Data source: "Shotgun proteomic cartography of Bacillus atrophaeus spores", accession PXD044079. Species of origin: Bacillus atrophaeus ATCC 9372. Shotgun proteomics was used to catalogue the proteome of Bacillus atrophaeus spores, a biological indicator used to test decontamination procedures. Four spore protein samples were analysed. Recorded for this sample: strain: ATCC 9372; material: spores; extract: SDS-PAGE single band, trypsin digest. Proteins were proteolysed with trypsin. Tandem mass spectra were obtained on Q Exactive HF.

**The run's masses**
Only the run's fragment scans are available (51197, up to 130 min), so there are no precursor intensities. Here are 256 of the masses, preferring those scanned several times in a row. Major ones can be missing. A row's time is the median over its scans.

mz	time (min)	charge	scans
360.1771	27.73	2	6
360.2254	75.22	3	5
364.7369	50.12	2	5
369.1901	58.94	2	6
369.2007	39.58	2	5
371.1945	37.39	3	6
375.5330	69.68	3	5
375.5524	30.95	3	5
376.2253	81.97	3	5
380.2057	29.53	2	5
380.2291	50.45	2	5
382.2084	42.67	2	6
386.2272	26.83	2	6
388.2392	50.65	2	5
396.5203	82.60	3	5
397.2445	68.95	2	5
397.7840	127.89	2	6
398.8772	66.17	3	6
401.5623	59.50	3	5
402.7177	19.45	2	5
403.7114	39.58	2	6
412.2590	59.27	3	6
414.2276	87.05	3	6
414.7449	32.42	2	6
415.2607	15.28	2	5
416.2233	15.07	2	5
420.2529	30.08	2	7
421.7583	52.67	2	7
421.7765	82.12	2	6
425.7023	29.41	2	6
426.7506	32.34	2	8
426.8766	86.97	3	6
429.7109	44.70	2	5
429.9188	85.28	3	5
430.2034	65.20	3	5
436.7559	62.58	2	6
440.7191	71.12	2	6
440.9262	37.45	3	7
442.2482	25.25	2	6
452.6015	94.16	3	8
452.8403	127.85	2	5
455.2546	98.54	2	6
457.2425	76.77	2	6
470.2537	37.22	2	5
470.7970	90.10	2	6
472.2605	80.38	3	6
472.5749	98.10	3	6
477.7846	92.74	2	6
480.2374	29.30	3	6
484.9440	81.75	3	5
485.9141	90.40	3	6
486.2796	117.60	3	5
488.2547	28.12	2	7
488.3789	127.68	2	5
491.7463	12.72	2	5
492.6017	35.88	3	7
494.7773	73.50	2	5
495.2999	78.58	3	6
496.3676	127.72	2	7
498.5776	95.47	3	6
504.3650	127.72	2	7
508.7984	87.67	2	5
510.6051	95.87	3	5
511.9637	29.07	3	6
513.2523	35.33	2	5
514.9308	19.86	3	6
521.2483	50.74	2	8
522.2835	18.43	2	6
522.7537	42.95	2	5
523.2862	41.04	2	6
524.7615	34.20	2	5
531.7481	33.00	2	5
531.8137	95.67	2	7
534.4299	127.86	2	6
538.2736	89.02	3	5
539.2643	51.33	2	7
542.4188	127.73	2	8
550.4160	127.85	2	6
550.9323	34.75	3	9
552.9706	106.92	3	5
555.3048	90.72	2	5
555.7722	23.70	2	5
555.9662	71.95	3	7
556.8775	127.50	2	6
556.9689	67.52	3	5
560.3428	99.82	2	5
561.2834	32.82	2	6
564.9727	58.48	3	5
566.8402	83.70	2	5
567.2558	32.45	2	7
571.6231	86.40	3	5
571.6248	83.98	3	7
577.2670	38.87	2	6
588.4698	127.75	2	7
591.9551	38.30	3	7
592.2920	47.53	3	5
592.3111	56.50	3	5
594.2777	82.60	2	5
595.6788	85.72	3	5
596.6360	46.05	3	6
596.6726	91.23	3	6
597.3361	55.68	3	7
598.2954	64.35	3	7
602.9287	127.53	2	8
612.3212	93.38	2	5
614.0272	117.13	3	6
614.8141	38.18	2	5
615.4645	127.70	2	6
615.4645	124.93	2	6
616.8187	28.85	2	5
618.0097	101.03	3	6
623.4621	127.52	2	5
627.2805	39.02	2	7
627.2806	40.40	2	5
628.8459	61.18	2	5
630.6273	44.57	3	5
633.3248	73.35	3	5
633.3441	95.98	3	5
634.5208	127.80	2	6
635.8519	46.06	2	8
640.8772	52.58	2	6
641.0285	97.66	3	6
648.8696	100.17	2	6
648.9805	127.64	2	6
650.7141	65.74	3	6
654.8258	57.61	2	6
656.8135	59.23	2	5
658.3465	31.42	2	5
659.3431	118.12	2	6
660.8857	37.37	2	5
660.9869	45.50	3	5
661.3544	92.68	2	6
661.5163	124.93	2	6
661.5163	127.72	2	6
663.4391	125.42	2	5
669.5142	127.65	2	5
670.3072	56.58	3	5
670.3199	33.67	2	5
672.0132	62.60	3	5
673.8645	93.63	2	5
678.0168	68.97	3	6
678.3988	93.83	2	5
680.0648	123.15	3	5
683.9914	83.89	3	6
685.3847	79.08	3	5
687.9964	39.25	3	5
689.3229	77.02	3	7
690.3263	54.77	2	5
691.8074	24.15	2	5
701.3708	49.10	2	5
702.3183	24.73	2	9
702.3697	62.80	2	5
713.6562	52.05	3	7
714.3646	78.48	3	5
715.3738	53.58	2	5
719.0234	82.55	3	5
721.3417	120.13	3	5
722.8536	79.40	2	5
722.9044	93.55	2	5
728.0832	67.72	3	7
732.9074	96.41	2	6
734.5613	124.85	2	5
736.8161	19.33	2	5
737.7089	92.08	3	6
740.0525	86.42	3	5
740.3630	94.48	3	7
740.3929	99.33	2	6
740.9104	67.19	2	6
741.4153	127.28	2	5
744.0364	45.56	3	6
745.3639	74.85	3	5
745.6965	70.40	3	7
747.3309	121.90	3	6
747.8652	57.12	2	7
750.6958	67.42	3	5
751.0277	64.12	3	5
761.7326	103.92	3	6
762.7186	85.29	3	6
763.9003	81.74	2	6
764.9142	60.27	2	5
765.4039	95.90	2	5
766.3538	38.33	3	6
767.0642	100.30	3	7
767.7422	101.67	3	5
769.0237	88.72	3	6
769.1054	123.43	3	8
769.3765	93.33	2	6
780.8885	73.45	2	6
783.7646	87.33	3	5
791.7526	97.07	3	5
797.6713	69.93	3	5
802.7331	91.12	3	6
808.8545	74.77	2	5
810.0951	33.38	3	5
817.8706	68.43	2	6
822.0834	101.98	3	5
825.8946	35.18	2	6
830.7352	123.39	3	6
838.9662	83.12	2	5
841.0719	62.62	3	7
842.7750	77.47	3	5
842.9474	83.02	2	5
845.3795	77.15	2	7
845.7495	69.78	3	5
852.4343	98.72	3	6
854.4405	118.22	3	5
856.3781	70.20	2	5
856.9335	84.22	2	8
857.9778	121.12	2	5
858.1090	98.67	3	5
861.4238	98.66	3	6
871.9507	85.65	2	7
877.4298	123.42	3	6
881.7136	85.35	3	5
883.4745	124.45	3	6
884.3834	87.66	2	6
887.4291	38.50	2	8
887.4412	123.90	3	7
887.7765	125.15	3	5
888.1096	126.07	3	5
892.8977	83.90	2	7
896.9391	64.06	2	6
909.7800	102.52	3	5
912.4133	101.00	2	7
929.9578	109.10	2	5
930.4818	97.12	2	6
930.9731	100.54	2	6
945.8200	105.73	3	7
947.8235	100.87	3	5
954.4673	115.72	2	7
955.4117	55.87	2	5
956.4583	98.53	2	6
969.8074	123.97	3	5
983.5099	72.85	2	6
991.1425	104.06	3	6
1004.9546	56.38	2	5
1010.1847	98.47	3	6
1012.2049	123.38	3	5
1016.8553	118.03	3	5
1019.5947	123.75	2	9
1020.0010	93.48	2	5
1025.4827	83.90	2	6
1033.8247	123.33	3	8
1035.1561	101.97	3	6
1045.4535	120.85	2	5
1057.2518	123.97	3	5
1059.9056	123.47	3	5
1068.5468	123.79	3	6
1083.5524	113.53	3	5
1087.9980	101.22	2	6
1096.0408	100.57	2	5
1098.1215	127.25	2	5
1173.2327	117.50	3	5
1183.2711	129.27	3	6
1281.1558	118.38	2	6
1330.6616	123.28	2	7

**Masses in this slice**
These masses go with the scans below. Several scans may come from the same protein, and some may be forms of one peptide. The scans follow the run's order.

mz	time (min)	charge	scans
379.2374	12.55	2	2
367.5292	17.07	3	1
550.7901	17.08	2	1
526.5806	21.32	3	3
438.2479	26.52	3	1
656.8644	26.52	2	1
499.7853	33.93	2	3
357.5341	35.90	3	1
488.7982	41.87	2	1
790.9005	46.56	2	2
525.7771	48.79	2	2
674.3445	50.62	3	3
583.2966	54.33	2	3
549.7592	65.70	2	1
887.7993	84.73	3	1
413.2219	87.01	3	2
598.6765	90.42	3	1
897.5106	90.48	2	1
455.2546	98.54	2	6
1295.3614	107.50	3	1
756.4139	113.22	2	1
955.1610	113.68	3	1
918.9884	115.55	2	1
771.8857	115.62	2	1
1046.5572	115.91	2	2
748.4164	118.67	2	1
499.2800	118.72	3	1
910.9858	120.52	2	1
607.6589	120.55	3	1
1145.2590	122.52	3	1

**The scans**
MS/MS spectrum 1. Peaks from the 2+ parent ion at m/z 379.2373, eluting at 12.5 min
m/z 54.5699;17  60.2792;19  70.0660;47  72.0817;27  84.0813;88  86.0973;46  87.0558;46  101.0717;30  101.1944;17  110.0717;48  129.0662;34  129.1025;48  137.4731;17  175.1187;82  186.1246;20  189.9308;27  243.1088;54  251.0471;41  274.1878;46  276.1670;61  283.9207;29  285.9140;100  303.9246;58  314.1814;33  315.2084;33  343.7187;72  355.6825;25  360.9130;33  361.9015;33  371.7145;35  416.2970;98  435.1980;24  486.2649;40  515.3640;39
Rank 1: AGNVLKR (almost certain, 99%)
Protein: acetate--CoA ligase (BATR1942_12650, A0ABM5M020)
Annotated peaks: 416.2970 y3+ | 84.0813 immonium K-NH3 | 175.1187 y1+ | 343.7187 y6++ | 243.1088 b3+ | 87.0558 immonium N | 86.0973 immonium L/I | 515.3640 y4+ | 129.0662 b2+ | 315.2084 y5++ | 101.0717 a2+ | 72.0817 immonium V

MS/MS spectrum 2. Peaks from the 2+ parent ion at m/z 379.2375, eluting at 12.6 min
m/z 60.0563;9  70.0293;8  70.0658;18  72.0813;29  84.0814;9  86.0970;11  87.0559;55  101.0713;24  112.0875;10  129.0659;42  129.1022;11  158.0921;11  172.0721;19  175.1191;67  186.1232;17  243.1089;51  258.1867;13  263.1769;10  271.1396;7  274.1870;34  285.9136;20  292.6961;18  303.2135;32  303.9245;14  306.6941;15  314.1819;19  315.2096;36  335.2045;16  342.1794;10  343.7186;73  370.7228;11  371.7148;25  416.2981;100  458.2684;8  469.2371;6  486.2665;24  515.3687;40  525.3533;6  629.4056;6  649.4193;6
The same precursor as scan 1 and at about the same time. The peaks in common include that scan's b2+, b3+, y1+, y3+, y4+, y5++ and y6++.
Rank 1: AGNVLKR (almost certain, 99%)
Protein: acetate--CoA ligase (BATR1942_12650, A0ABM5M020)
Annotated peaks: 416.2981 y3+ | 343.7186 y6++ | 175.1191 y1+ | 87.0559 immonium N | 243.1089 b3+ | 129.0659 b2+ | 515.3687 y4+ | 315.2096 y5++ | 303.2135 y2+ | 72.0813 immonium V | 101.0713 a2+ | 172.0721 internal GN | 314.1819 a4+ | 335.2045 y6-NH3++ | 306.6941 y5-NH3++ | 258.1867 y4++ | 86.0970 immonium L/I | 158.0921 y1-NH3+ | 370.7228 p-NH3++ | 112.0875 immonium R-NH3 | 342.1794 b4+ | 84.0814 immonium K-NH3 | 271.1396 internal GNV | 629.4056 y5+

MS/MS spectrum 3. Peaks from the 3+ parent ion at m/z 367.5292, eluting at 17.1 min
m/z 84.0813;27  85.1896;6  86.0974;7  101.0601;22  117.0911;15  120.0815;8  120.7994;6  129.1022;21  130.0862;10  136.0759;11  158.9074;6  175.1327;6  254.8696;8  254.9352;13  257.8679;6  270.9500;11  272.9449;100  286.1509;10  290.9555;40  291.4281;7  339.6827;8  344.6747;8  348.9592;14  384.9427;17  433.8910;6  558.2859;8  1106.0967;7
Rank 1: REEKYTFK (highly likely, 90%)
Protein: acetate--CoA ligase (BATR1942_12650, A0ABM5M020)
Annotated peaks: 84.0813 immonium K-NH3 | 129.1022 y1-H2O+ | 136.0759 immonium Y | 286.1509 b2+ | 130.0862 y1-NH3+ | 344.6747 b5-H2O++ | 120.0815 immonium F | 558.2859 y4+

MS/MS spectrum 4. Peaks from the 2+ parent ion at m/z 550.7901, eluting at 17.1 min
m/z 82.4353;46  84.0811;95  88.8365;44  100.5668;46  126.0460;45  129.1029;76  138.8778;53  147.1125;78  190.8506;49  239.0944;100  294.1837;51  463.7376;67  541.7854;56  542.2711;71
Rank 1: REEKYTFK (highly likely, 90%)
Protein: acetate--CoA ligase (BATR1942_12650, A0ABM5M020)
Annotated peaks: 84.0811 immonium K-NH3 | 147.1125 y1+ | 129.1029 y1-H2O+ | 542.2711 p-NH3++ | 463.7376 y7-H2O++ | 541.7854 p-H2O++ | 294.1837 y2+

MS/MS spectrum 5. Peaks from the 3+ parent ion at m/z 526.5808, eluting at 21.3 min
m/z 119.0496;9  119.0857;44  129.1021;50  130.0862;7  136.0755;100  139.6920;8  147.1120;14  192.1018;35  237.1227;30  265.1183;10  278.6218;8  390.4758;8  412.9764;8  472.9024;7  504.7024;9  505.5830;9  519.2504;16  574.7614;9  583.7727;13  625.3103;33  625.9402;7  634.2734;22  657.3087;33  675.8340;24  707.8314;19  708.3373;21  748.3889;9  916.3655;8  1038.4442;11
Rank 1: YTFKEM[+15.9949]KDETNR (almost certain, 99%)
Protein: acetate--CoA ligase (BATR1942_12650, A0ABM5M020)
Annotated peaks: 136.0755 immonium Y | 657.3087 y10++ | 625.3103 y10-CH4SO++ | 237.1227 a2+ | 675.8340 y11-CH4SO++ | 634.2734 y5+ | 708.3373 y11++ isotope | 707.8314 y11++ | 519.2504 y4+ | 583.7727 y9++ | 1038.4442 y8+ | 265.1183 b2+ | 574.7614 y9-H2O++

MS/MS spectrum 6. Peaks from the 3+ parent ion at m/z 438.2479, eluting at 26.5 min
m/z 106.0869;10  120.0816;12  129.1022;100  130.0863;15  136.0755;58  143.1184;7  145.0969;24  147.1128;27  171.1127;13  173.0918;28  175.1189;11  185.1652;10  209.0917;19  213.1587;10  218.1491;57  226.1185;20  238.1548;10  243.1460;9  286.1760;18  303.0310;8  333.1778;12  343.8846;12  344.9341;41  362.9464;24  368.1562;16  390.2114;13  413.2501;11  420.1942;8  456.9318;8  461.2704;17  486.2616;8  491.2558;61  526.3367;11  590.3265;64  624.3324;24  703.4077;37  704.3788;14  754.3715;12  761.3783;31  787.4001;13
Rank 1: NKVALYYKDAK (almost certain, 99%)
Protein: acetate--CoA ligase (BATR1942_12650, A0ABM5M020)
Annotated peaks: 129.1022 y1-H2O+ | 136.0755 immonium Y | 218.1491 y2+ | 147.1128 y1+ | 624.3324 y5+ | 226.1185 b2-NH3+ | 461.2704 y4+ | 130.0863 y1-NH3+ | 787.4001 y6+ | 333.1778 y3+ | 526.3367 b5+ | 413.2501 b4+ | 243.1460 b2+ | 486.2616 y8++
Looks chimeric with: TAIVTGASR/2 at m/z 438.25, with 173.0918 b2+ | 175.1189 y1+ | 286.1760 b3+ | 390.2114 y4+ | 491.2558 y5+ | 590.3265 y6+ | 703.4077 y7+

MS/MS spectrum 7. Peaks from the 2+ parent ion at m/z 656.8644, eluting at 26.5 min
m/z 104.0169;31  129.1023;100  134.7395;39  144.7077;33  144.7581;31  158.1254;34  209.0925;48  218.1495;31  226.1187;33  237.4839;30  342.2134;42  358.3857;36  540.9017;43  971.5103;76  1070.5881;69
Rank 1: NKVALYYKDAK (highly likely, 90%)
Protein: acetate--CoA ligase (BATR1942_12650, A0ABM5M020)
Annotated peaks: 129.1023 y1-H2O+ | 971.5103 y8+ | 1070.5881 y9+ | 342.2134 b3+ | 226.1187 b2-NH3+ | 218.1495 y2+

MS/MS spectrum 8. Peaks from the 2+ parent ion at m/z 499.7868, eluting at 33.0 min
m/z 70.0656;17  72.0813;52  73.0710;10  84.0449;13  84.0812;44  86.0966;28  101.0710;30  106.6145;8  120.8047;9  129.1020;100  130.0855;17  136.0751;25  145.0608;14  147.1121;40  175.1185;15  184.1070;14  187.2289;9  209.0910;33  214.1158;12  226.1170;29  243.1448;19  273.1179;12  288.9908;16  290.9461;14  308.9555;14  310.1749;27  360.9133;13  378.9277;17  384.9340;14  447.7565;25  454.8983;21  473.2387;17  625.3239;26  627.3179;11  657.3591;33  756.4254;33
Against scan 6, the neutral mass is about 314.16 Da lighter. Shared peaks include scan 6's b2+ and y1+. Shifted by that mass: that scan's y5+ to 310.1749 (y2+ here), y6+ to 473.2387 (y3+ here).
Rank 1: NKVALYYK (almost certain, 99%)
Protein: acetate--CoA ligase (BATR1942_12650, A0ABM5M020)
Annotated peaks: 129.1020 y1-H2O+ | 72.0813 immonium V | 84.0812 immonium K-NH3 | 147.1121 y1+ | 657.3591 y5+ | 756.4254 y6+ | 226.1170 b2-NH3+ | 86.0966 immonium L/I | 310.1749 y2+ | 136.0751 immonium Y | 243.1448 b2+ | 130.0855 y1-NH3+ | 473.2387 y3+

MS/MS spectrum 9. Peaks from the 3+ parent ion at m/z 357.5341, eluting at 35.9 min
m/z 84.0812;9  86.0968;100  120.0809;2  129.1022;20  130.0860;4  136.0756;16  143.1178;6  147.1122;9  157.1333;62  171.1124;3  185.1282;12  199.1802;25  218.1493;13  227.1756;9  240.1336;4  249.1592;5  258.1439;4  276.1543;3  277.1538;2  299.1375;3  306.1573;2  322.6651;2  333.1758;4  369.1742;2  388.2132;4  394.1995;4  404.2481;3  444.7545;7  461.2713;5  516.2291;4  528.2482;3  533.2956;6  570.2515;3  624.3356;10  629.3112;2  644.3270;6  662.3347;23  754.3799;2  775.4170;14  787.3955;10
Compared with scan 6, the neutral mass is about 242.14 Da lighter. The peaks in common include that scan's y1+, y2+, y3+, y4+, y5+ and y6+. Shifted by that mass: scan 6's b4+ to 171.1124 (b2+ here).
Rank 1: VALYYKDAK (almost certain, 99%)
Protein: acetate--CoA ligase (BATR1942_12650, A0ABM5M020)
Annotated peaks: 86.0968 immonium L/I | 157.1333 internal AL-CO | 129.1022 y1-H2O+ | 136.0756 immonium Y | 218.1493 y2+ | 185.1282 internal AL | 624.3356 y5+ | 787.3955 y6+ | 84.0812 immonium K-NH3 | 147.1122 y1+ | 143.1178 a2+ | 249.1592 internal LY-CO | 461.2713 y4+ | 130.0860 y1-NH3+ | 394.1995 y6++ | 333.1758 y3+ | 570.2515 internal YYKD | 171.1124 b2+ | 277.1538 internal LY

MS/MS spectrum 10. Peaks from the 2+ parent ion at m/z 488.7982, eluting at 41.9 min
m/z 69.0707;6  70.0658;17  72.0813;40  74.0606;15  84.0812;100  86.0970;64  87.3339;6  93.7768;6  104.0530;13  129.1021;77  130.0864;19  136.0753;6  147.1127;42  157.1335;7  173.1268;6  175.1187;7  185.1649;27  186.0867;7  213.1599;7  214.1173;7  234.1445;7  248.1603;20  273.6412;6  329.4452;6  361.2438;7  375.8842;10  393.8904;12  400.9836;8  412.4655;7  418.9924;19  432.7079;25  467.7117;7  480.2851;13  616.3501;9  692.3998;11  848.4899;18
Rank 1: KGVSIMITK (almost certain, 99%)
Protein: 4-diphosphocytidyl-2-C-methyl-D-erythritol kinase (ipk, A0ABM5M399)
Annotated peaks: 84.0812 immonium K-NH3 | 129.1021 y1-H2O+ | 86.0970 immonium L/I | 147.1127 y1+ | 72.0813 immonium V | 248.1603 y2+ | 130.0864 y1-NH3+ | 848.4899 y8+ | 74.0606 immonium T | 480.2851 p-NH3++ | 104.0530 immonium M | 692.3998 y6+ | 616.3501 b6+ | 361.2438 y3+

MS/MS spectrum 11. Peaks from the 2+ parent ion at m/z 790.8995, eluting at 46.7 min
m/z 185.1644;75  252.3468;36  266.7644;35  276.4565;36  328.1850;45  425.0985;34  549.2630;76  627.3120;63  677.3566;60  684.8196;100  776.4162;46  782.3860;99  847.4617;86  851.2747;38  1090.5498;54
Rank 1: VIDYNEAVKGESTR (almost certain, 99%)
Protein: acetate--CoA ligase (BATR1942_12650, A0ABM5M020)
Annotated peaks: 684.8196 y12++ | 782.3860 p-NH3++ | 847.4617 y8+ | 549.2630 y5+ | 185.1644 a2+ | 627.3120 y11++ | 677.3566 y6+ | 1090.5498 y10+ | 776.4162 y7+ | 328.1850 b3+

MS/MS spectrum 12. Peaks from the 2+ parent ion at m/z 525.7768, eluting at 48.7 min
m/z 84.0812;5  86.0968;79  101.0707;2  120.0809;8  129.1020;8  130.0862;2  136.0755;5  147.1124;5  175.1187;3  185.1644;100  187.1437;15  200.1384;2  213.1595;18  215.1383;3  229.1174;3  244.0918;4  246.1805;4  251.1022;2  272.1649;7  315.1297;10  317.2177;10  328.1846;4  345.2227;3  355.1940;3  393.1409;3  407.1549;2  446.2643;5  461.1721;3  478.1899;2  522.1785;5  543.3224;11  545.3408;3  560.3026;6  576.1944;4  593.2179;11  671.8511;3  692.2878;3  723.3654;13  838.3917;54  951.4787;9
Compared with scan 11, the neutral mass is about 530.25 Da lighter. Recurring here: that scan's b3+. Moved by the same mass: that scan's y6+ to 147.1124 (y1+ here), y8+ to 317.2177 (y3+ here), y10+ to 560.3026 (y5+ here).
Rank 1: VIDYNEAVK (almost certain, 99%)
Protein: acetate--CoA ligase (BATR1942_12650, A0ABM5M020)
Annotated peaks: 185.1644 a2+ | 86.0968 immonium L/I | 838.3917 y7+ | 213.1595 b2+ | 723.3654 y6+ | 315.1297 internal NEA | 317.2177 y3+ | 951.4787 y8+ | 129.1020 y1-H2O+ | 560.3026 y5+ | 446.2643 y4+ | 84.0812 immonium K-NH3 | 522.1785 internal DYNE | 136.0755 immonium Y | 147.1124 y1+ | 328.1846 b3+ | 244.0918 internal NE | 246.1805 y2+ | 229.1174 internal ID | 393.1409 internal DYN | 130.0862 y1-NH3+ | 407.1549 internal YNE | 478.1899 internal YNEA

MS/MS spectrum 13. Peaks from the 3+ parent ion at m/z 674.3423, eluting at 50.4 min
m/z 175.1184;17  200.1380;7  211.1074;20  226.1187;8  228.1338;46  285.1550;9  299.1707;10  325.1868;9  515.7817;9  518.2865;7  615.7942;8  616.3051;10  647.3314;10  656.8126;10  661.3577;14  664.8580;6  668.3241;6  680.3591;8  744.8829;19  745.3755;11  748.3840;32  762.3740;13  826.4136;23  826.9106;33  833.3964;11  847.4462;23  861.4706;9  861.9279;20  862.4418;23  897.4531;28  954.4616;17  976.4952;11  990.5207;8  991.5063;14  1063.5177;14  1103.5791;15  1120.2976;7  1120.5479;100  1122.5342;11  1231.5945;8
Rank 1: LNAAYETIDRHAESFRK (highly likely, 90%)
Protein: acetate--CoA ligase (BATR1942_12650, A0ABM5M020)
Annotated peaks: 228.1338 b2+ | 826.9106 y13++ isotope | 897.4531 y15++ | 826.4136 y13++ | 861.9279 y14++ | 211.1074 b2-NH3+ | 744.8829 y12++ | 954.4616 y16++ | 299.1707 b3+ | 515.7817 y8++ | 680.3591 y11++ | 200.1380 a2+

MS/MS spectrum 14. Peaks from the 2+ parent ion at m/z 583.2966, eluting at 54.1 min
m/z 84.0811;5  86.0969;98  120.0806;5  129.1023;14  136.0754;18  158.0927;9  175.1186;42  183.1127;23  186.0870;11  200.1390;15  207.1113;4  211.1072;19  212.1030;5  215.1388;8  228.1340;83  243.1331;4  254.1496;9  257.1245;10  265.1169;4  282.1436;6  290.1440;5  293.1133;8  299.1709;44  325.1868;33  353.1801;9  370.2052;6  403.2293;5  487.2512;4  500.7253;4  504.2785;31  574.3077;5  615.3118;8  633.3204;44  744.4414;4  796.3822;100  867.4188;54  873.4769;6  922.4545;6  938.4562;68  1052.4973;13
Rank 1: LNAAYETIDR (almost certain, 99%)
Protein: acetate--CoA ligase (BATR1942_12650, A0ABM5M020)
Annotated peaks: 796.3822 y6+ | 86.0969 immonium L/I | 228.1340 b2+ | 938.4562 y8+ | 867.4188 y7+ | 299.1709 b3+ | 633.3204 y5+ | 175.1186 y1+ | 504.2785 y4+ | 211.1072 b2-NH3+ | 136.0754 immonium Y | 200.1390 a2+ | 1052.4973 y9+ | 186.0870 internal NA | 257.1245 internal NAA | 353.1801 b4-NH3+ | 158.0927 y1-NH3+ | 615.3118 y5-H2O+ | 215.1388 internal TI | 293.1133 internal YE | 282.1436 b3-NH3+ | 370.2052 b4+ | 403.2293 y3+ | 290.1440 y2+ | 265.1169 internal YE-CO | 487.2512 y4-NH3+

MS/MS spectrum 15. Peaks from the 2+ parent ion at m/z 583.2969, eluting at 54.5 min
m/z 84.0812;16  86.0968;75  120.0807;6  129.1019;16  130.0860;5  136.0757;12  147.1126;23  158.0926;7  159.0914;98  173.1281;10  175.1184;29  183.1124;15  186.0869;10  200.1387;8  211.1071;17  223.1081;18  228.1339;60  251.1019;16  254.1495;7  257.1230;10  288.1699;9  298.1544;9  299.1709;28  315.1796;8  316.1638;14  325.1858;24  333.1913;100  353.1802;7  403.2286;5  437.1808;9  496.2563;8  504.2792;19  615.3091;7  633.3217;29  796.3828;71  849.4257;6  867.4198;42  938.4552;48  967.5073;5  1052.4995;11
Same precursor as scan 14 and at about the same time. The peaks in common include that scan's y1+, y3+, y4+, y5+, y6+, y7+, y8+ and y9+.
Rank 1: LNAAYETIDR (almost certain, 99%)
Protein: acetate--CoA ligase (BATR1942_12650, A0ABM5M020)
Annotated peaks: 86.0968 immonium L/I | 796.3828 y6+ | 228.1339 b2+ | 938.4552 y8+ | 867.4198 y7+ | 175.1184 y1+ | 633.3217 y5+ | 299.1709 b3+ | 504.2792 y4+ | 211.1071 b2-NH3+ | 136.0757 immonium Y | 1052.4995 y9+ | 257.1230 internal NAA | 186.0869 internal NA | 200.1387 a2+ | 353.1802 b4-NH3+ | 158.0926 y1-NH3+ | 615.3091 y5-H2O+ | 403.2286 y3+

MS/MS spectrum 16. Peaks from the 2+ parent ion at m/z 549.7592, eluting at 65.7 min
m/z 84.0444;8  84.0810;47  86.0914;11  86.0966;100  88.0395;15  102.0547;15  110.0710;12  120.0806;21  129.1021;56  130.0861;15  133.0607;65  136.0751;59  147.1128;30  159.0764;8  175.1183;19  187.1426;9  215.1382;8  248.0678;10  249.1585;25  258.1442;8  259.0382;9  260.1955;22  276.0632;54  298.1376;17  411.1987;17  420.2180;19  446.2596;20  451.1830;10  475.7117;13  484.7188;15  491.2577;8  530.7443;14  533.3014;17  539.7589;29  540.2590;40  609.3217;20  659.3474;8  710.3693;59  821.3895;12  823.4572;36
Rank 1: DC[+57.0215]LTYGELK (almost certain, 99%)
Protein: PRC-barrel domain-containing protein (BATR1942_11460, A0ABM5LZD8)
Annotated peaks: 86.0966 immonium L/I | 710.3693 y6+ | 136.0751 immonium Y | 129.1021 y1-H2O+ | 276.0632 b2+ | 84.0810 immonium K-NH3 | 823.4572 y7+ | 147.1128 y1+ | 260.1955 y2+ | 446.2596 y4+ | 609.3217 y5+ | 88.0395 a1+ | 102.0547 immonium E | 130.0861 y1-NH3+ | 451.1830 internal TYGE | 248.0678 a2+ | 187.1426 internal LT-CO | 215.1382 internal LT | 84.0444 immonium E-H2O

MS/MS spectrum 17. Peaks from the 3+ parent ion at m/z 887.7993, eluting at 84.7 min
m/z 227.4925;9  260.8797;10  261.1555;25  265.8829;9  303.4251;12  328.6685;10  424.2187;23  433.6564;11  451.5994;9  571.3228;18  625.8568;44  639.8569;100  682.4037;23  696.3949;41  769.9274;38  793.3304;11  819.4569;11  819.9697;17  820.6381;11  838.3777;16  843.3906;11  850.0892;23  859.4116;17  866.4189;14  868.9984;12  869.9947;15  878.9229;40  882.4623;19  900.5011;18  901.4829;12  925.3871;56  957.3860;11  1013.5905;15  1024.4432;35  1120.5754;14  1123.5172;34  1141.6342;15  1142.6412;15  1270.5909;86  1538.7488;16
Rank 1: IPADRLPHLQHIFVVGGEEEYGGK (highly likely, 90%)
Protein: acetate--CoA ligase (BATR1942_12650, A0ABM5M020)
Annotated peaks: 639.8569 b11++ | 1270.5909 y12+ | 925.3871 y9+ | 696.3949 b12++ | 769.9274 b13++ | 1024.4432 y10+ | 1123.5172 y11+ | 261.1555 y3+ | 424.2187 y4+ | 571.3228 b10++ | 900.5011 b8+ | 1142.6412 b10+ isotope | 1013.5905 b9+ | 1141.6342 b10+ | 868.9984 b15++ | 819.4569 b14++ | 793.3304 y7-H2O+

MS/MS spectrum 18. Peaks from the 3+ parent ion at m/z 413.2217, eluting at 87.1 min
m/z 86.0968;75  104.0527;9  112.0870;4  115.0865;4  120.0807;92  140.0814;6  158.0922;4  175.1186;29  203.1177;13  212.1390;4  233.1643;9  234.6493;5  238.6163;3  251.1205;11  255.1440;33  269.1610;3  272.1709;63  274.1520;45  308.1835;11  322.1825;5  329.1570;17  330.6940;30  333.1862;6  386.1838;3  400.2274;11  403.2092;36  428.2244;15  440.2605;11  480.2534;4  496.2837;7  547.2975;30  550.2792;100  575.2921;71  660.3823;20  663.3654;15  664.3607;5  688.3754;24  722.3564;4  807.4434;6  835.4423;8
Rank 1: GDRVFIFMPR (almost certain, 99%)
Protein: acetate--CoA ligase (BATR1942_12650, A0ABM5M020)
Annotated peaks: 550.2792 y4+ | 120.0807 immonium F | 86.0968 immonium L/I | 575.2921 b5+ | 272.1709 y2+ | 403.2092 y3+ | 255.1440 y2-NH3+ | 547.2975 a5+ | 175.1186 y1+ | 688.3754 b6+ | 660.3823 a6+ | 329.1570 b3+ | 428.2244 b4+ | 663.3654 y5+ | 400.2274 a4+ | 104.0527 immonium M | 835.4423 b7+ | 807.4434 a7+ | 158.0922 y1-NH3+ | 112.0870 immonium R-NH3 | 386.1838 y3-NH3+

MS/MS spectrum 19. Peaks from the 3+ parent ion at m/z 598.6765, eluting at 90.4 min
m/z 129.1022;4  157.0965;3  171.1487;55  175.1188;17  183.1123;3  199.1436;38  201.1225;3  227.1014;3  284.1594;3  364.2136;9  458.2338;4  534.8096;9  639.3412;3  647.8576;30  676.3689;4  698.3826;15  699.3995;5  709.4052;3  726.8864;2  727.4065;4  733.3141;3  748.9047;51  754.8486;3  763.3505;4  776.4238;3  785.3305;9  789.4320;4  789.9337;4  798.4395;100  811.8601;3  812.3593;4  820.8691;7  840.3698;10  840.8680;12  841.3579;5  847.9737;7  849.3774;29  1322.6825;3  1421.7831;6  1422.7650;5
Rank 1: VVVTTPELLDRIPADR (almost certain, 99%)
Protein: acetate--CoA ligase (BATR1942_12650, A0ABM5M020)
Annotated peaks: 798.4395 y14++ | 171.1487 a2+ | 748.9047 y13++ | 199.1436 b2+ | 647.8576 y11++ | 175.1188 y1+ | 698.3826 y12++ | 364.2136 y6++ | 534.8096 y9++ | 847.9737 y15++ | 789.9337 y14-NH3++ | 458.2338 y4+ | 789.4320 y14-H2O++ | 639.3412 y11-NH3++ | 183.1123 internal VT-H2O | 201.1225 internal VT | 709.4052 y6-H2O+ | 227.1014 internal PE

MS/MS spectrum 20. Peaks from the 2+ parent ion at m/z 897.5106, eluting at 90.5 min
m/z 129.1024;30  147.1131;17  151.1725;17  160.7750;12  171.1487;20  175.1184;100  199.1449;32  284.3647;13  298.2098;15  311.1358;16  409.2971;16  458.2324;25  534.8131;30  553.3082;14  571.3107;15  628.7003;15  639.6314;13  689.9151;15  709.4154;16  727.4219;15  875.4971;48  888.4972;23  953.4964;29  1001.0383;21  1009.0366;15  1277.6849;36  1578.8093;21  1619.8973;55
Same neutral mass as scan 19, at another charge and at about the same time. Shared peaks include that scan's b2+, y1+, y4+ and y9++.
Rank 1: VVVTTPELLDRIPADR (highly likely, 90%)
Protein: acetate--CoA ligase (BATR1942_12650, A0ABM5M020)
Annotated peaks: 175.1184 y1+ | 1619.8973 b15+ | 1277.6849 y11-NH3+ | 199.1449 b2+ | 534.8131 y9++ | 458.2324 y4+ | 888.4972 p-H2O++ | 171.1487 a2+ | 709.4154 y6-H2O+ | 571.3107 y5+ | 298.2098 b3+ | 727.4219 y6+ | 553.3082 y5-H2O+

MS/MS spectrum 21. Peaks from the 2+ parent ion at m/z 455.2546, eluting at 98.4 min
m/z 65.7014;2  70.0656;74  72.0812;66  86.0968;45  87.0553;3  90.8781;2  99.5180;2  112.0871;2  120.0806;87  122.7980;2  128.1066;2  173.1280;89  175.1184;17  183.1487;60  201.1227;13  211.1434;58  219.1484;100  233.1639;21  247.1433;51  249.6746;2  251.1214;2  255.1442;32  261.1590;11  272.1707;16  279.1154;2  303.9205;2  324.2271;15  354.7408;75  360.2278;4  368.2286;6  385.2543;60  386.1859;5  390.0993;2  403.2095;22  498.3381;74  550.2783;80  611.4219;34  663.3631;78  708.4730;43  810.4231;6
Compared with scan 18, this peptide measures about 328.15 Da lighter. Shared peaks include that scan's y1+, y2+, y3+, y4+ and y5+. Moved by the same mass: that scan's b5+ to 247.1433 (b2+ here), b6+ to 360.2278 (b3+ here).
Rank 1: VFIFMPR (almost certain, 99%)
Protein: acetate--CoA ligase (BATR1942_12650, A0ABM5M020)
Annotated peaks: 219.1484 a2+ | 120.0806 immonium F | 550.2783 y4+ | 663.3631 y5+ | 70.0656 immonium P | 72.0812 immonium V | 247.1433 b2+ | 86.0968 immonium L/I | 255.1442 y2-NH3+ | 403.2095 y3+ | 233.1639 internal FI-CO | 175.1184 y1+ | 272.1707 y2+ | 261.1590 internal FI | 810.4231 y6+ | 386.1859 y3-NH3+ | 360.2278 b3+ | 112.0871 immonium R-NH3 | 279.1154 internal FM | 251.1214 internal FM-CO
Looks chimeric with: SIPLLPLR/2 at m/z 454.80, with 201.1227 b2+ | 385.2543 y3+ | 498.3381 y4+ | 611.4219 y5+ | 708.4730 y6+

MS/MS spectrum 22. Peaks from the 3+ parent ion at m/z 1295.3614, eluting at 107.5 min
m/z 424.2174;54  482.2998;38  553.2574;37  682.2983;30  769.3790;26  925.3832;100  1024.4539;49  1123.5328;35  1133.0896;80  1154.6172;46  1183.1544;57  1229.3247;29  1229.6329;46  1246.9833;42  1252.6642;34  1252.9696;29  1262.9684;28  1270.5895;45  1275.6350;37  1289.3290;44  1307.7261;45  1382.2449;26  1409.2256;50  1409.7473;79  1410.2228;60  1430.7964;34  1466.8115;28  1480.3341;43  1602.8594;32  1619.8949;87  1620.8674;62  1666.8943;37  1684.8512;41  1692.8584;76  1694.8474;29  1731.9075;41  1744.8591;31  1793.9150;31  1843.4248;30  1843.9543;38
Compared with scan 17, this peptide measures about 1222.69 Da heavier. The peaks in common include that scan's y4+, y9+, y10+, y11+ and y12+. Shifted by that mass, divided by the ion's charge: scan 17's b12++ to 1307.7261 (b23++ here), b14++ to 1430.7964 (b25++ here), b15++ to 1480.3341 (b26++ here).
Rank 1: VVVTTPELLDRIPADRLPHLQHIFVVGGEEEYGGK (highly likely, 90%)
Protein: acetate--CoA ligase (BATR1942_12650, A0ABM5M020)
Annotated peaks: 925.3832 y9+ | 1619.8949 b15+ | 1133.0896 y20++ | 1692.8584 y30++ | 424.2174 y4+ | 1409.2256 y25++ | 1024.4539 y10+ | 1307.7261 b23++ | 1270.5895 y12+ | 1289.3290 p-H2O+++ | 1480.3341 b26++ | 482.2998 b5-H2O+ | 553.2574 y5+ | 1123.5328 y11+ | 1430.7964 b25++ | 1602.8594 b15-NH3+ | 1744.8591 y16-NH3+ | 1793.9150 y32++ | 682.2983 y6+ | 1843.4248 y33++

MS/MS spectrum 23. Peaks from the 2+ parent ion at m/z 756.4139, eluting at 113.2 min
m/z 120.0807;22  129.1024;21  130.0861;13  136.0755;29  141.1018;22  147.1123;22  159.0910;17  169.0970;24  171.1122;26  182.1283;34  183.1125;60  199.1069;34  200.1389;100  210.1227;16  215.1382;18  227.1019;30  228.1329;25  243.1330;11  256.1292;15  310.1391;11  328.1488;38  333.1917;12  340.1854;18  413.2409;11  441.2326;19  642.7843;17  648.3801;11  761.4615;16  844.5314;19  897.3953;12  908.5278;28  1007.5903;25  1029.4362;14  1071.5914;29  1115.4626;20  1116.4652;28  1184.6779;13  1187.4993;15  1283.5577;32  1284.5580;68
Rank 1: TPELYFIM[+15.9949]LGAIK (almost certain, 99%)
Protein: acetate--CoA ligase (BATR1942_12650, A0ABM5M020)
Annotated peaks: 328.1488 b3+ | 199.1069 b2+ | 1071.5914 y9+ | 136.0755 immonium Y | 908.5278 y8+ | 171.1122 a2+ | 1007.5903 y9-CH4SO+ | 120.0807 immonium F | 147.1123 y1+ | 129.1024 y1-H2O+ | 441.2326 b4+ | 844.5314 y8-CH4SO+ | 340.1854 internal PEL | 761.4615 y7+ | 130.0861 y1-NH3+ | 1184.6779 y10+ | 413.2409 a4+ | 310.1391 b3-H2O+ | 648.3801 y6+

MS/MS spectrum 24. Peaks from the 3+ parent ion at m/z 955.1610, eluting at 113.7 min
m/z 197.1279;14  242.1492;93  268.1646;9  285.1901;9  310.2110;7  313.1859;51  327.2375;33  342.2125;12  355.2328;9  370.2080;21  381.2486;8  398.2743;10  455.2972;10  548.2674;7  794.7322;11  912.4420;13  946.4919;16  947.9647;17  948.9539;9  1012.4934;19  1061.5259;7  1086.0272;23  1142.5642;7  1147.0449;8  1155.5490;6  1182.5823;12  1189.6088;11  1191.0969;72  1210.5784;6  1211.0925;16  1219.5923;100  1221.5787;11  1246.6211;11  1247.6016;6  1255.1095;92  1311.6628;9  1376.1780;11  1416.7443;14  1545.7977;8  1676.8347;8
Rank 1: IGAIAGPLFEAFMEGAVKDRLENSEAK (almost certain, 99%)
Protein: acetate--CoA ligase (BATR1942_12650, A0ABM5M020)
Annotated peaks: 1219.5923 y22++ | 242.1492 b3+ | 1255.1095 y23++ | 1191.0969 y21++ | 313.1859 internal GAIA | 327.2375 a4+ | 1086.0272 y19++ | 1012.4934 y18++ | 947.9647 y17++ | 1211.0925 y22-NH3++ | 946.4919 y8+ | 1416.7443 y13+ | 912.4420 y16++ | 1182.5823 y21-NH3++ | 1189.6088 y10+ | 1246.6211 y23-NH3++ | 268.1646 internal GPL | 355.2328 b4+ | 1311.6628 y24++ | 1676.8347 y15+ | 1545.7977 y14+ | 1061.5259 y9+ | 1142.5642 y20++ | 548.2674 y5+ | 1210.5784 y22-H2O++

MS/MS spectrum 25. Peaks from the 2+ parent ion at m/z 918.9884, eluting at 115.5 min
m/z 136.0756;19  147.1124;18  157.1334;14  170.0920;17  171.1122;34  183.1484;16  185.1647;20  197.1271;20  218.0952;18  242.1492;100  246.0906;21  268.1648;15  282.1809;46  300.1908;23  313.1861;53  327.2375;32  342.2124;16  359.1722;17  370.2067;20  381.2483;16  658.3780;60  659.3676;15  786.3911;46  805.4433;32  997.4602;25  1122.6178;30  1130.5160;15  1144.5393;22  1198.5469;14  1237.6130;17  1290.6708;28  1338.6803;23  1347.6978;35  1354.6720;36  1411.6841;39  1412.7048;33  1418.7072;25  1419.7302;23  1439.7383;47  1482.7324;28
Rank 1: IGAIAGPLFEAFM[+15.9949]EGAVK (highly likely, 90%)
Protein: acetate--CoA ligase (BATR1942_12650, A0ABM5M020)
Annotated peaks: 242.1492 b3+ | 313.1861 internal GAIA | 1411.6841 y13+ | 1354.6720 y12+ | 1347.6978 y13-CH4SO+ | 171.1122 b2+ | 1482.7324 y14+ | 1290.6708 y12-CH4SO+ | 997.4602 y9+ | 300.1908 y3-NH3+ | 1144.5393 y10+ | 147.1124 y1+ | 268.1648 internal GPL

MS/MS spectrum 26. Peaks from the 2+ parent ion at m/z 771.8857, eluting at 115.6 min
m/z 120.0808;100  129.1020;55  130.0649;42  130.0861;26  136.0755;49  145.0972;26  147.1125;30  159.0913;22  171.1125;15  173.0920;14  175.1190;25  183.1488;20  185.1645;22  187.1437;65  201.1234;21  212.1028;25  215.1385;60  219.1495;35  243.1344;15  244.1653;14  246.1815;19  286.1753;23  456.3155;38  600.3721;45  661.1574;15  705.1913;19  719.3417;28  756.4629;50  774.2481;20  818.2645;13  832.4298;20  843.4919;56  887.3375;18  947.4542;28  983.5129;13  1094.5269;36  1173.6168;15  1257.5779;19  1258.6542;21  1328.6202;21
Rank 1: TLAYFDIMNLADR (almost certain, 99%)
Protein: S-deacylase (BATR1942_20230, A0ABN3ZFU2)
Annotated peaks: 120.0808 immonium F | 187.1437 a2+ | 215.1385 b2+ | 136.0755 immonium Y | 1094.5269 y9+ | 719.3417 y6+ | 947.4542 y8+ | 175.1190 y1+ | 286.1753 b3+ | 1328.6202 y11+ | 832.4298 y7+ | 1257.5779 y10+

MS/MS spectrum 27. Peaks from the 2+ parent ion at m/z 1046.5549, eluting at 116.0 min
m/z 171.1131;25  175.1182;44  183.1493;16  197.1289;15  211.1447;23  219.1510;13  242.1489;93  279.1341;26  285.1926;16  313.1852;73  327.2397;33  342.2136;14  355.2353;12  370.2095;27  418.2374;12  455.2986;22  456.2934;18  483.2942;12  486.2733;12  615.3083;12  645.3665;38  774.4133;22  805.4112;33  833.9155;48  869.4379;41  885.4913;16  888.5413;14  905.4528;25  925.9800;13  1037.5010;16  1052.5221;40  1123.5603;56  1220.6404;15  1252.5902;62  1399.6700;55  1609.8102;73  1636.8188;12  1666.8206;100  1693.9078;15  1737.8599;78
Compared with scan 24, this peptide measures about 771.37 Da lighter. Shared peaks include that scan's b3+ and b4+. Moved by the same mass, divided by the ion's charge: scan 24's y10+ to 418.2374 (y3+ here), y13+ to 645.3665 (y6+ here), y15+ to 905.4528 (y8+ here), y21++ to 805.4112 (y14++ here), y22++ to 833.9155 (y15++ here).
Rank 1: IGAIAGPLFEAFMEGAVKDR (highly likely, 90%)
Protein: acetate--CoA ligase (BATR1942_12650, A0ABM5M020)
Annotated peaks: 1666.8206 y15+ | 242.1489 b3+ | 1737.8599 y16+ | 313.1852 internal GAIA | 1609.8102 y14+ | 1252.5902 y11+ | 1123.5603 y10+ | 1399.6700 y12+ | 833.9155 y15++ | 175.1182 y1+ | 869.4379 y16++ | 1052.5221 y9+ | 645.3665 y6+ | 805.4112 y14++ | 327.2397 a4+ | 171.1131 b2+ | 905.4528 y8+ | 211.1447 internal PL | 774.4133 y7+ | 455.2986 a6+ | 183.1493 internal PL-CO | 925.9800 y17++ | 483.2942 b6+ | 355.2353 b4+ | 418.2374 y3+

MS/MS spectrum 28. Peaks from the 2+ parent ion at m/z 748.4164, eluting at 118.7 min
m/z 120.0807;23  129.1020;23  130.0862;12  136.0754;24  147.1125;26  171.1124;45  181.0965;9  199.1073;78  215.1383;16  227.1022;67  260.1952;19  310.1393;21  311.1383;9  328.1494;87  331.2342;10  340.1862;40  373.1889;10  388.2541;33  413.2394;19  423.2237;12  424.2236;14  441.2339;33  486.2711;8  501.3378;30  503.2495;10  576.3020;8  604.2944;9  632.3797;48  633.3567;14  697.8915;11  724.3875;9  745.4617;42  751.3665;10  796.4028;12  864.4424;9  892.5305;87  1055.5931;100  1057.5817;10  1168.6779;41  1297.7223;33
Compared with scan 23, the neutral mass is about 16.00 Da lighter. Shared peaks include that scan's b2+, b3+, b4+ and y1+. Moved by the same mass: scan 23's y6+ to 632.3797, y7+ to 745.4617, y8+ to 892.5305, y9+ to 1055.5931, y10+ to 1168.6779.
Rank 1: TPELYFIMLGAIK (almost certain, 99%)
Protein: acetate--CoA ligase (BATR1942_12650, A0ABM5M020)
Annotated peaks: 1055.5931 y9+ | 892.5305 y8+ | 328.1494 b3+ | 199.1073 b2+ | 227.1022 internal PE | 632.3797 y6+ | 171.1124 a2+ | 745.4617 y7+ | 1168.6779 y10+ | 340.1862 internal PEL | 1297.7223 y11+ | 388.2541 y4+ | 441.2339 b4+ | 501.3378 y5+ | 147.1125 y1+ | 136.0754 immonium Y | 120.0807 immonium F | 129.1020 y1-H2O+ | 310.1393 b3-H2O+ | 260.1952 y2+ | 413.2394 a4+ | 424.2236 internal LYF | 423.2237 b4-H2O+ | 130.0862 y1-NH3+ | 697.8915 y12++ | 331.2342 y3+ | 503.2495 internal PELY | 373.1889 internal MLGA | 751.3665 b6+ | 311.1383 internal YF | 604.2944 b5+ | 181.0965 b2-H2O+ | 864.4424 b7+ | 576.3020 a5+

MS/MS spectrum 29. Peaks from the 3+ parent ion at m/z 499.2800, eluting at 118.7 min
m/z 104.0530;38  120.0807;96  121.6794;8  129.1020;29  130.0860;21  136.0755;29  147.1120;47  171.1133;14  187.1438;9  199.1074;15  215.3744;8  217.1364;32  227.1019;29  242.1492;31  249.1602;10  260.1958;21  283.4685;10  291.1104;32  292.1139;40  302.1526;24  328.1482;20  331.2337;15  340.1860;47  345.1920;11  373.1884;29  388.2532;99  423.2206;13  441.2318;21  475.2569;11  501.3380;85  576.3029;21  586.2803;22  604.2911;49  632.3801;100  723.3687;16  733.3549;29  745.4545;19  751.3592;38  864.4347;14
The same neutral mass as scan 28, in a different charge state and at about the same time. The peaks in common include that scan's b7+, y1+, y2+, y3+, y4+, y5+, y6+ and y7+.
Rank 1: TPELYFIMLGAIK (almost certain, 99%)
Protein: acetate--CoA ligase (BATR1942_12650, A0ABM5M020)
Annotated peaks: 632.3801 y6+ | 388.2532 y4+ | 120.0807 immonium F | 501.3380 y5+ | 604.2911 b5+ | 340.1860 internal PEL | 147.1120 y1+ | 751.3592 b6+ | 104.0530 immonium M | 242.1492 internal LGA | 227.1019 internal PE | 129.1020 y1-H2O+ | 136.0755 immonium Y | 733.3549 b6-H2O+ | 373.1884 internal MLGA | 302.1526 internal MLG | 586.2803 b5-H2O+ | 260.1958 y2+ | 441.2318 b4+ | 130.0860 y1-NH3+ | 576.3029 a5+ | 328.1482 b3+ | 745.4545 y7+ | 723.3687 a6+ | 331.2337 y3+ | 199.1074 b2+ | 864.4347 b7+ | 171.1133 a2+ | 423.2206 b4-H2O+

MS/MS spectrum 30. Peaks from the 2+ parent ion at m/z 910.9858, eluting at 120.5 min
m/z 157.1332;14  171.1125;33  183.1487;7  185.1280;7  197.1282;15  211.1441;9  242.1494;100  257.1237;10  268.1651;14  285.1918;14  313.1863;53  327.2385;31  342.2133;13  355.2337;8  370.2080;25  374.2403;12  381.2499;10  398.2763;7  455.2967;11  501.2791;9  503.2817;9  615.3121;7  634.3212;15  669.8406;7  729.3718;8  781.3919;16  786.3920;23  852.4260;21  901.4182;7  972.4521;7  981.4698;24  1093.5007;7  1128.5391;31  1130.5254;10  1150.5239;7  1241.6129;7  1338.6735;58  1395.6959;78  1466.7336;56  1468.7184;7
Compared with scan 25, the neutral mass is about 16.01 Da lighter. Recurring here: that scan's b2+ and b3+. Shifted by that mass: scan 25's y9+ to 981.4698, y10+ to 1128.5391, y12+ to 1338.6735, y13+ to 1395.6959, y14+ to 1466.7336.
Rank 1: IGAIAGPLFEAFMEGAVK (almost certain, 99%)
Protein: acetate--CoA ligase (BATR1942_12650, A0ABM5M020)
Annotated peaks: 242.1494 b3+ | 1395.6959 y13+ | 1338.6735 y12+ | 1466.7336 y14+ | 313.1863 internal GAIA | 171.1125 b2+ | 1128.5391 y10+ | 327.2385 a4+ | 981.4698 y9+ | 852.4260 y8+ | 781.3919 y7+ | 634.3212 y6+ | 157.1332 internal AI-CO | 268.1651 internal GPL | 374.2403 y4+ | 503.2817 y5+ | 211.1441 internal PL | 355.2337 b4+ | 185.1280 internal AI | 183.1487 internal PL-CO | 1241.6129 y11+ | 669.8406 y12++

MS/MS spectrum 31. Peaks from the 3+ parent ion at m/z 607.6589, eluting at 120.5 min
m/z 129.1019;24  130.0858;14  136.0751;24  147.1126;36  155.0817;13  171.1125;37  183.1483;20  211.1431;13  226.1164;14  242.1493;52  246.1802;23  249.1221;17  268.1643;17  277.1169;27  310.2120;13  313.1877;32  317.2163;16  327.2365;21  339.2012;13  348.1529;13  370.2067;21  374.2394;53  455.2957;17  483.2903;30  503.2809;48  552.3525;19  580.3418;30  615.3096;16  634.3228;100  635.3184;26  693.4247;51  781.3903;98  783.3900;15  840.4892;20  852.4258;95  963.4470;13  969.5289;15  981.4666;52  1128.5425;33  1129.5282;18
Same neutral mass as scan 30, at another charge and at about the same time. Recurring here: scan 30's b3+, y4+, y5+, y6+, y7+, y8+, y9+ and y10+.
Rank 1: IGAIAGPLFEAFMEGAVK (almost certain, 99%)
Protein: acetate--CoA ligase (BATR1942_12650, A0ABM5M020)
Annotated peaks: 634.3228 y6+ | 781.3903 y7+ | 852.4258 y8+ | 374.2394 y4+ | 981.4666 y9+ | 242.1493 b3+ | 693.4247 b8+ | 503.2809 y5+ | 171.1125 b2+ | 147.1126 y1+ | 1128.5425 y10+ | 313.1877 internal GAIA | 483.2903 b6+ | 580.3418 b7+ | 277.1169 internal FE | 129.1019 y1-H2O+ | 246.1802 y2+ | 840.4892 b9+ | 183.1483 internal PL-CO | 552.3525 a7+ | 249.1221 internal FE-CO | 455.2957 a6+ | 268.1643 internal GPL | 317.2163 y3+ | 969.5289 b10+ | 226.1164 internal AGP | 130.0858 y1-NH3+ | 211.1431 internal PL | 963.4470 y9-H2O+ | 155.0817 internal GP | 339.2012 internal IAGP | 348.1529 internal FEA

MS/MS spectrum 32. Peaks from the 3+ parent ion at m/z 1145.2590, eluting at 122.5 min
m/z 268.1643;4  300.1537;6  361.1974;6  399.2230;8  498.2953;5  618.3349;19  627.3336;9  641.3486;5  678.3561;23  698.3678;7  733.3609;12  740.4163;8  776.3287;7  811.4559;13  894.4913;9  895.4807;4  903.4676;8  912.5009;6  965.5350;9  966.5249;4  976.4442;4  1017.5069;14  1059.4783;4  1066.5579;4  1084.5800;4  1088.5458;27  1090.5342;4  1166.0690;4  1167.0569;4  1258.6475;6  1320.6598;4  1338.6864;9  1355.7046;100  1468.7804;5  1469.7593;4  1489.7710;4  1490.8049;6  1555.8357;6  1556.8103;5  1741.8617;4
Rank 1: unassigned

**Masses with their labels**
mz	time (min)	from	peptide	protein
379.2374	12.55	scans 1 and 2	AGNVLKR	acetate--CoA ligase (A0ABM5M020)
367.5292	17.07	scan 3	REEKYTFK	acetate--CoA ligase (A0ABM5M020)
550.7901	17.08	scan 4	REEKYTFK	acetate--CoA ligase (A0ABM5M020)
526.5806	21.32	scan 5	YTFKEM[+15.9949]KDETNR	acetate--CoA ligase (A0ABM5M020)
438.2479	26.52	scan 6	NKVALYYKDAK	acetate--CoA ligase (A0ABM5M020)
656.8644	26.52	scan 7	NKVALYYKDAK	acetate--CoA ligase (A0ABM5M020)
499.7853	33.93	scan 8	NKVALYYK	acetate--CoA ligase (A0ABM5M020)
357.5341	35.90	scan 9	VALYYKDAK	acetate--CoA ligase (A0ABM5M020)
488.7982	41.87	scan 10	KGVSIMITK	ipk
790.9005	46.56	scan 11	VIDYNEAVKGESTR	acetate--CoA ligase (A0ABM5M020)
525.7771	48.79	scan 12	VIDYNEAVK	acetate--CoA ligase (A0ABM5M020)
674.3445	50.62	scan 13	LNAAYETIDRHAESFRK	acetate--CoA ligase (A0ABM5M020)
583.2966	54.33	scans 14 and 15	LNAAYETIDR	acetate--CoA ligase (A0ABM5M020)
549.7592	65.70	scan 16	DC[+57.0215]LTYGELK	PRC-barrel domain-containing protein (A0ABM5LZD8)
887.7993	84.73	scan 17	IPADRLPHLQHIFVVGGEEEYGGK	acetate--CoA ligase (A0ABM5M020)
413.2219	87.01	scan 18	GDRVFIFMPR	acetate--CoA ligase (A0ABM5M020)
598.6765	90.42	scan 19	VVVTTPELLDRIPADR	acetate--CoA ligase (A0ABM5M020)
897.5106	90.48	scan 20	VVVTTPELLDRIPADR	acetate--CoA ligase (A0ABM5M020)
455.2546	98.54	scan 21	VFIFMPR	acetate--CoA ligase (A0ABM5M020)
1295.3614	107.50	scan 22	VVVTTPELLDRIPADRLPHLQHIFVVGGEEEYGGK	acetate--CoA ligase (A0ABM5M020)
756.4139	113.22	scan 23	TPELYFIM[+15.9949]LGAIK	acetate--CoA ligase (A0ABM5M020)
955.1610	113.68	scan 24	IGAIAGPLFEAFMEGAVKDRLENSEAK	acetate--CoA ligase (A0ABM5M020)
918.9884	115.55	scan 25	IGAIAGPLFEAFM[+15.9949]EGAVK	acetate--CoA ligase (A0ABM5M020)
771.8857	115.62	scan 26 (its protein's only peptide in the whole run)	TLAYFDIMNLADR	S-deacylase (A0ABN3ZFU2) (rests on one peptide)
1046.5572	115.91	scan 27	IGAIAGPLFEAFMEGAVKDR	acetate--CoA ligase (A0ABM5M020)
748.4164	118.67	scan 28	TPELYFIMLGAIK	acetate--CoA ligase (A0ABM5M020)
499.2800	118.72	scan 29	TPELYFIMLGAIK	acetate--CoA ligase (A0ABM5M020)
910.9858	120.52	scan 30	IGAIAGPLFEAFMEGAVK	acetate--CoA ligase (A0ABM5M020)
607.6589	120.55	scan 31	IGAIAGPLFEAFMEGAVK	acetate--CoA ligase (A0ABM5M020)
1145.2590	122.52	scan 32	unassigned	-

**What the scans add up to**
- Scans 1, 2, 3, 4, 5, 6, 7, 8, 9, 11, 12, 13, 14, 15, 17, 18, 19, 20, 21, 22, 23, 24, 25, 27, 28, 29, 30 and 31: 19 peptides of acetate--CoA ligase (BATR1942_12650, A0ABM5M020). These scans cover residues 42-92 and 99-197 of its 572 residues.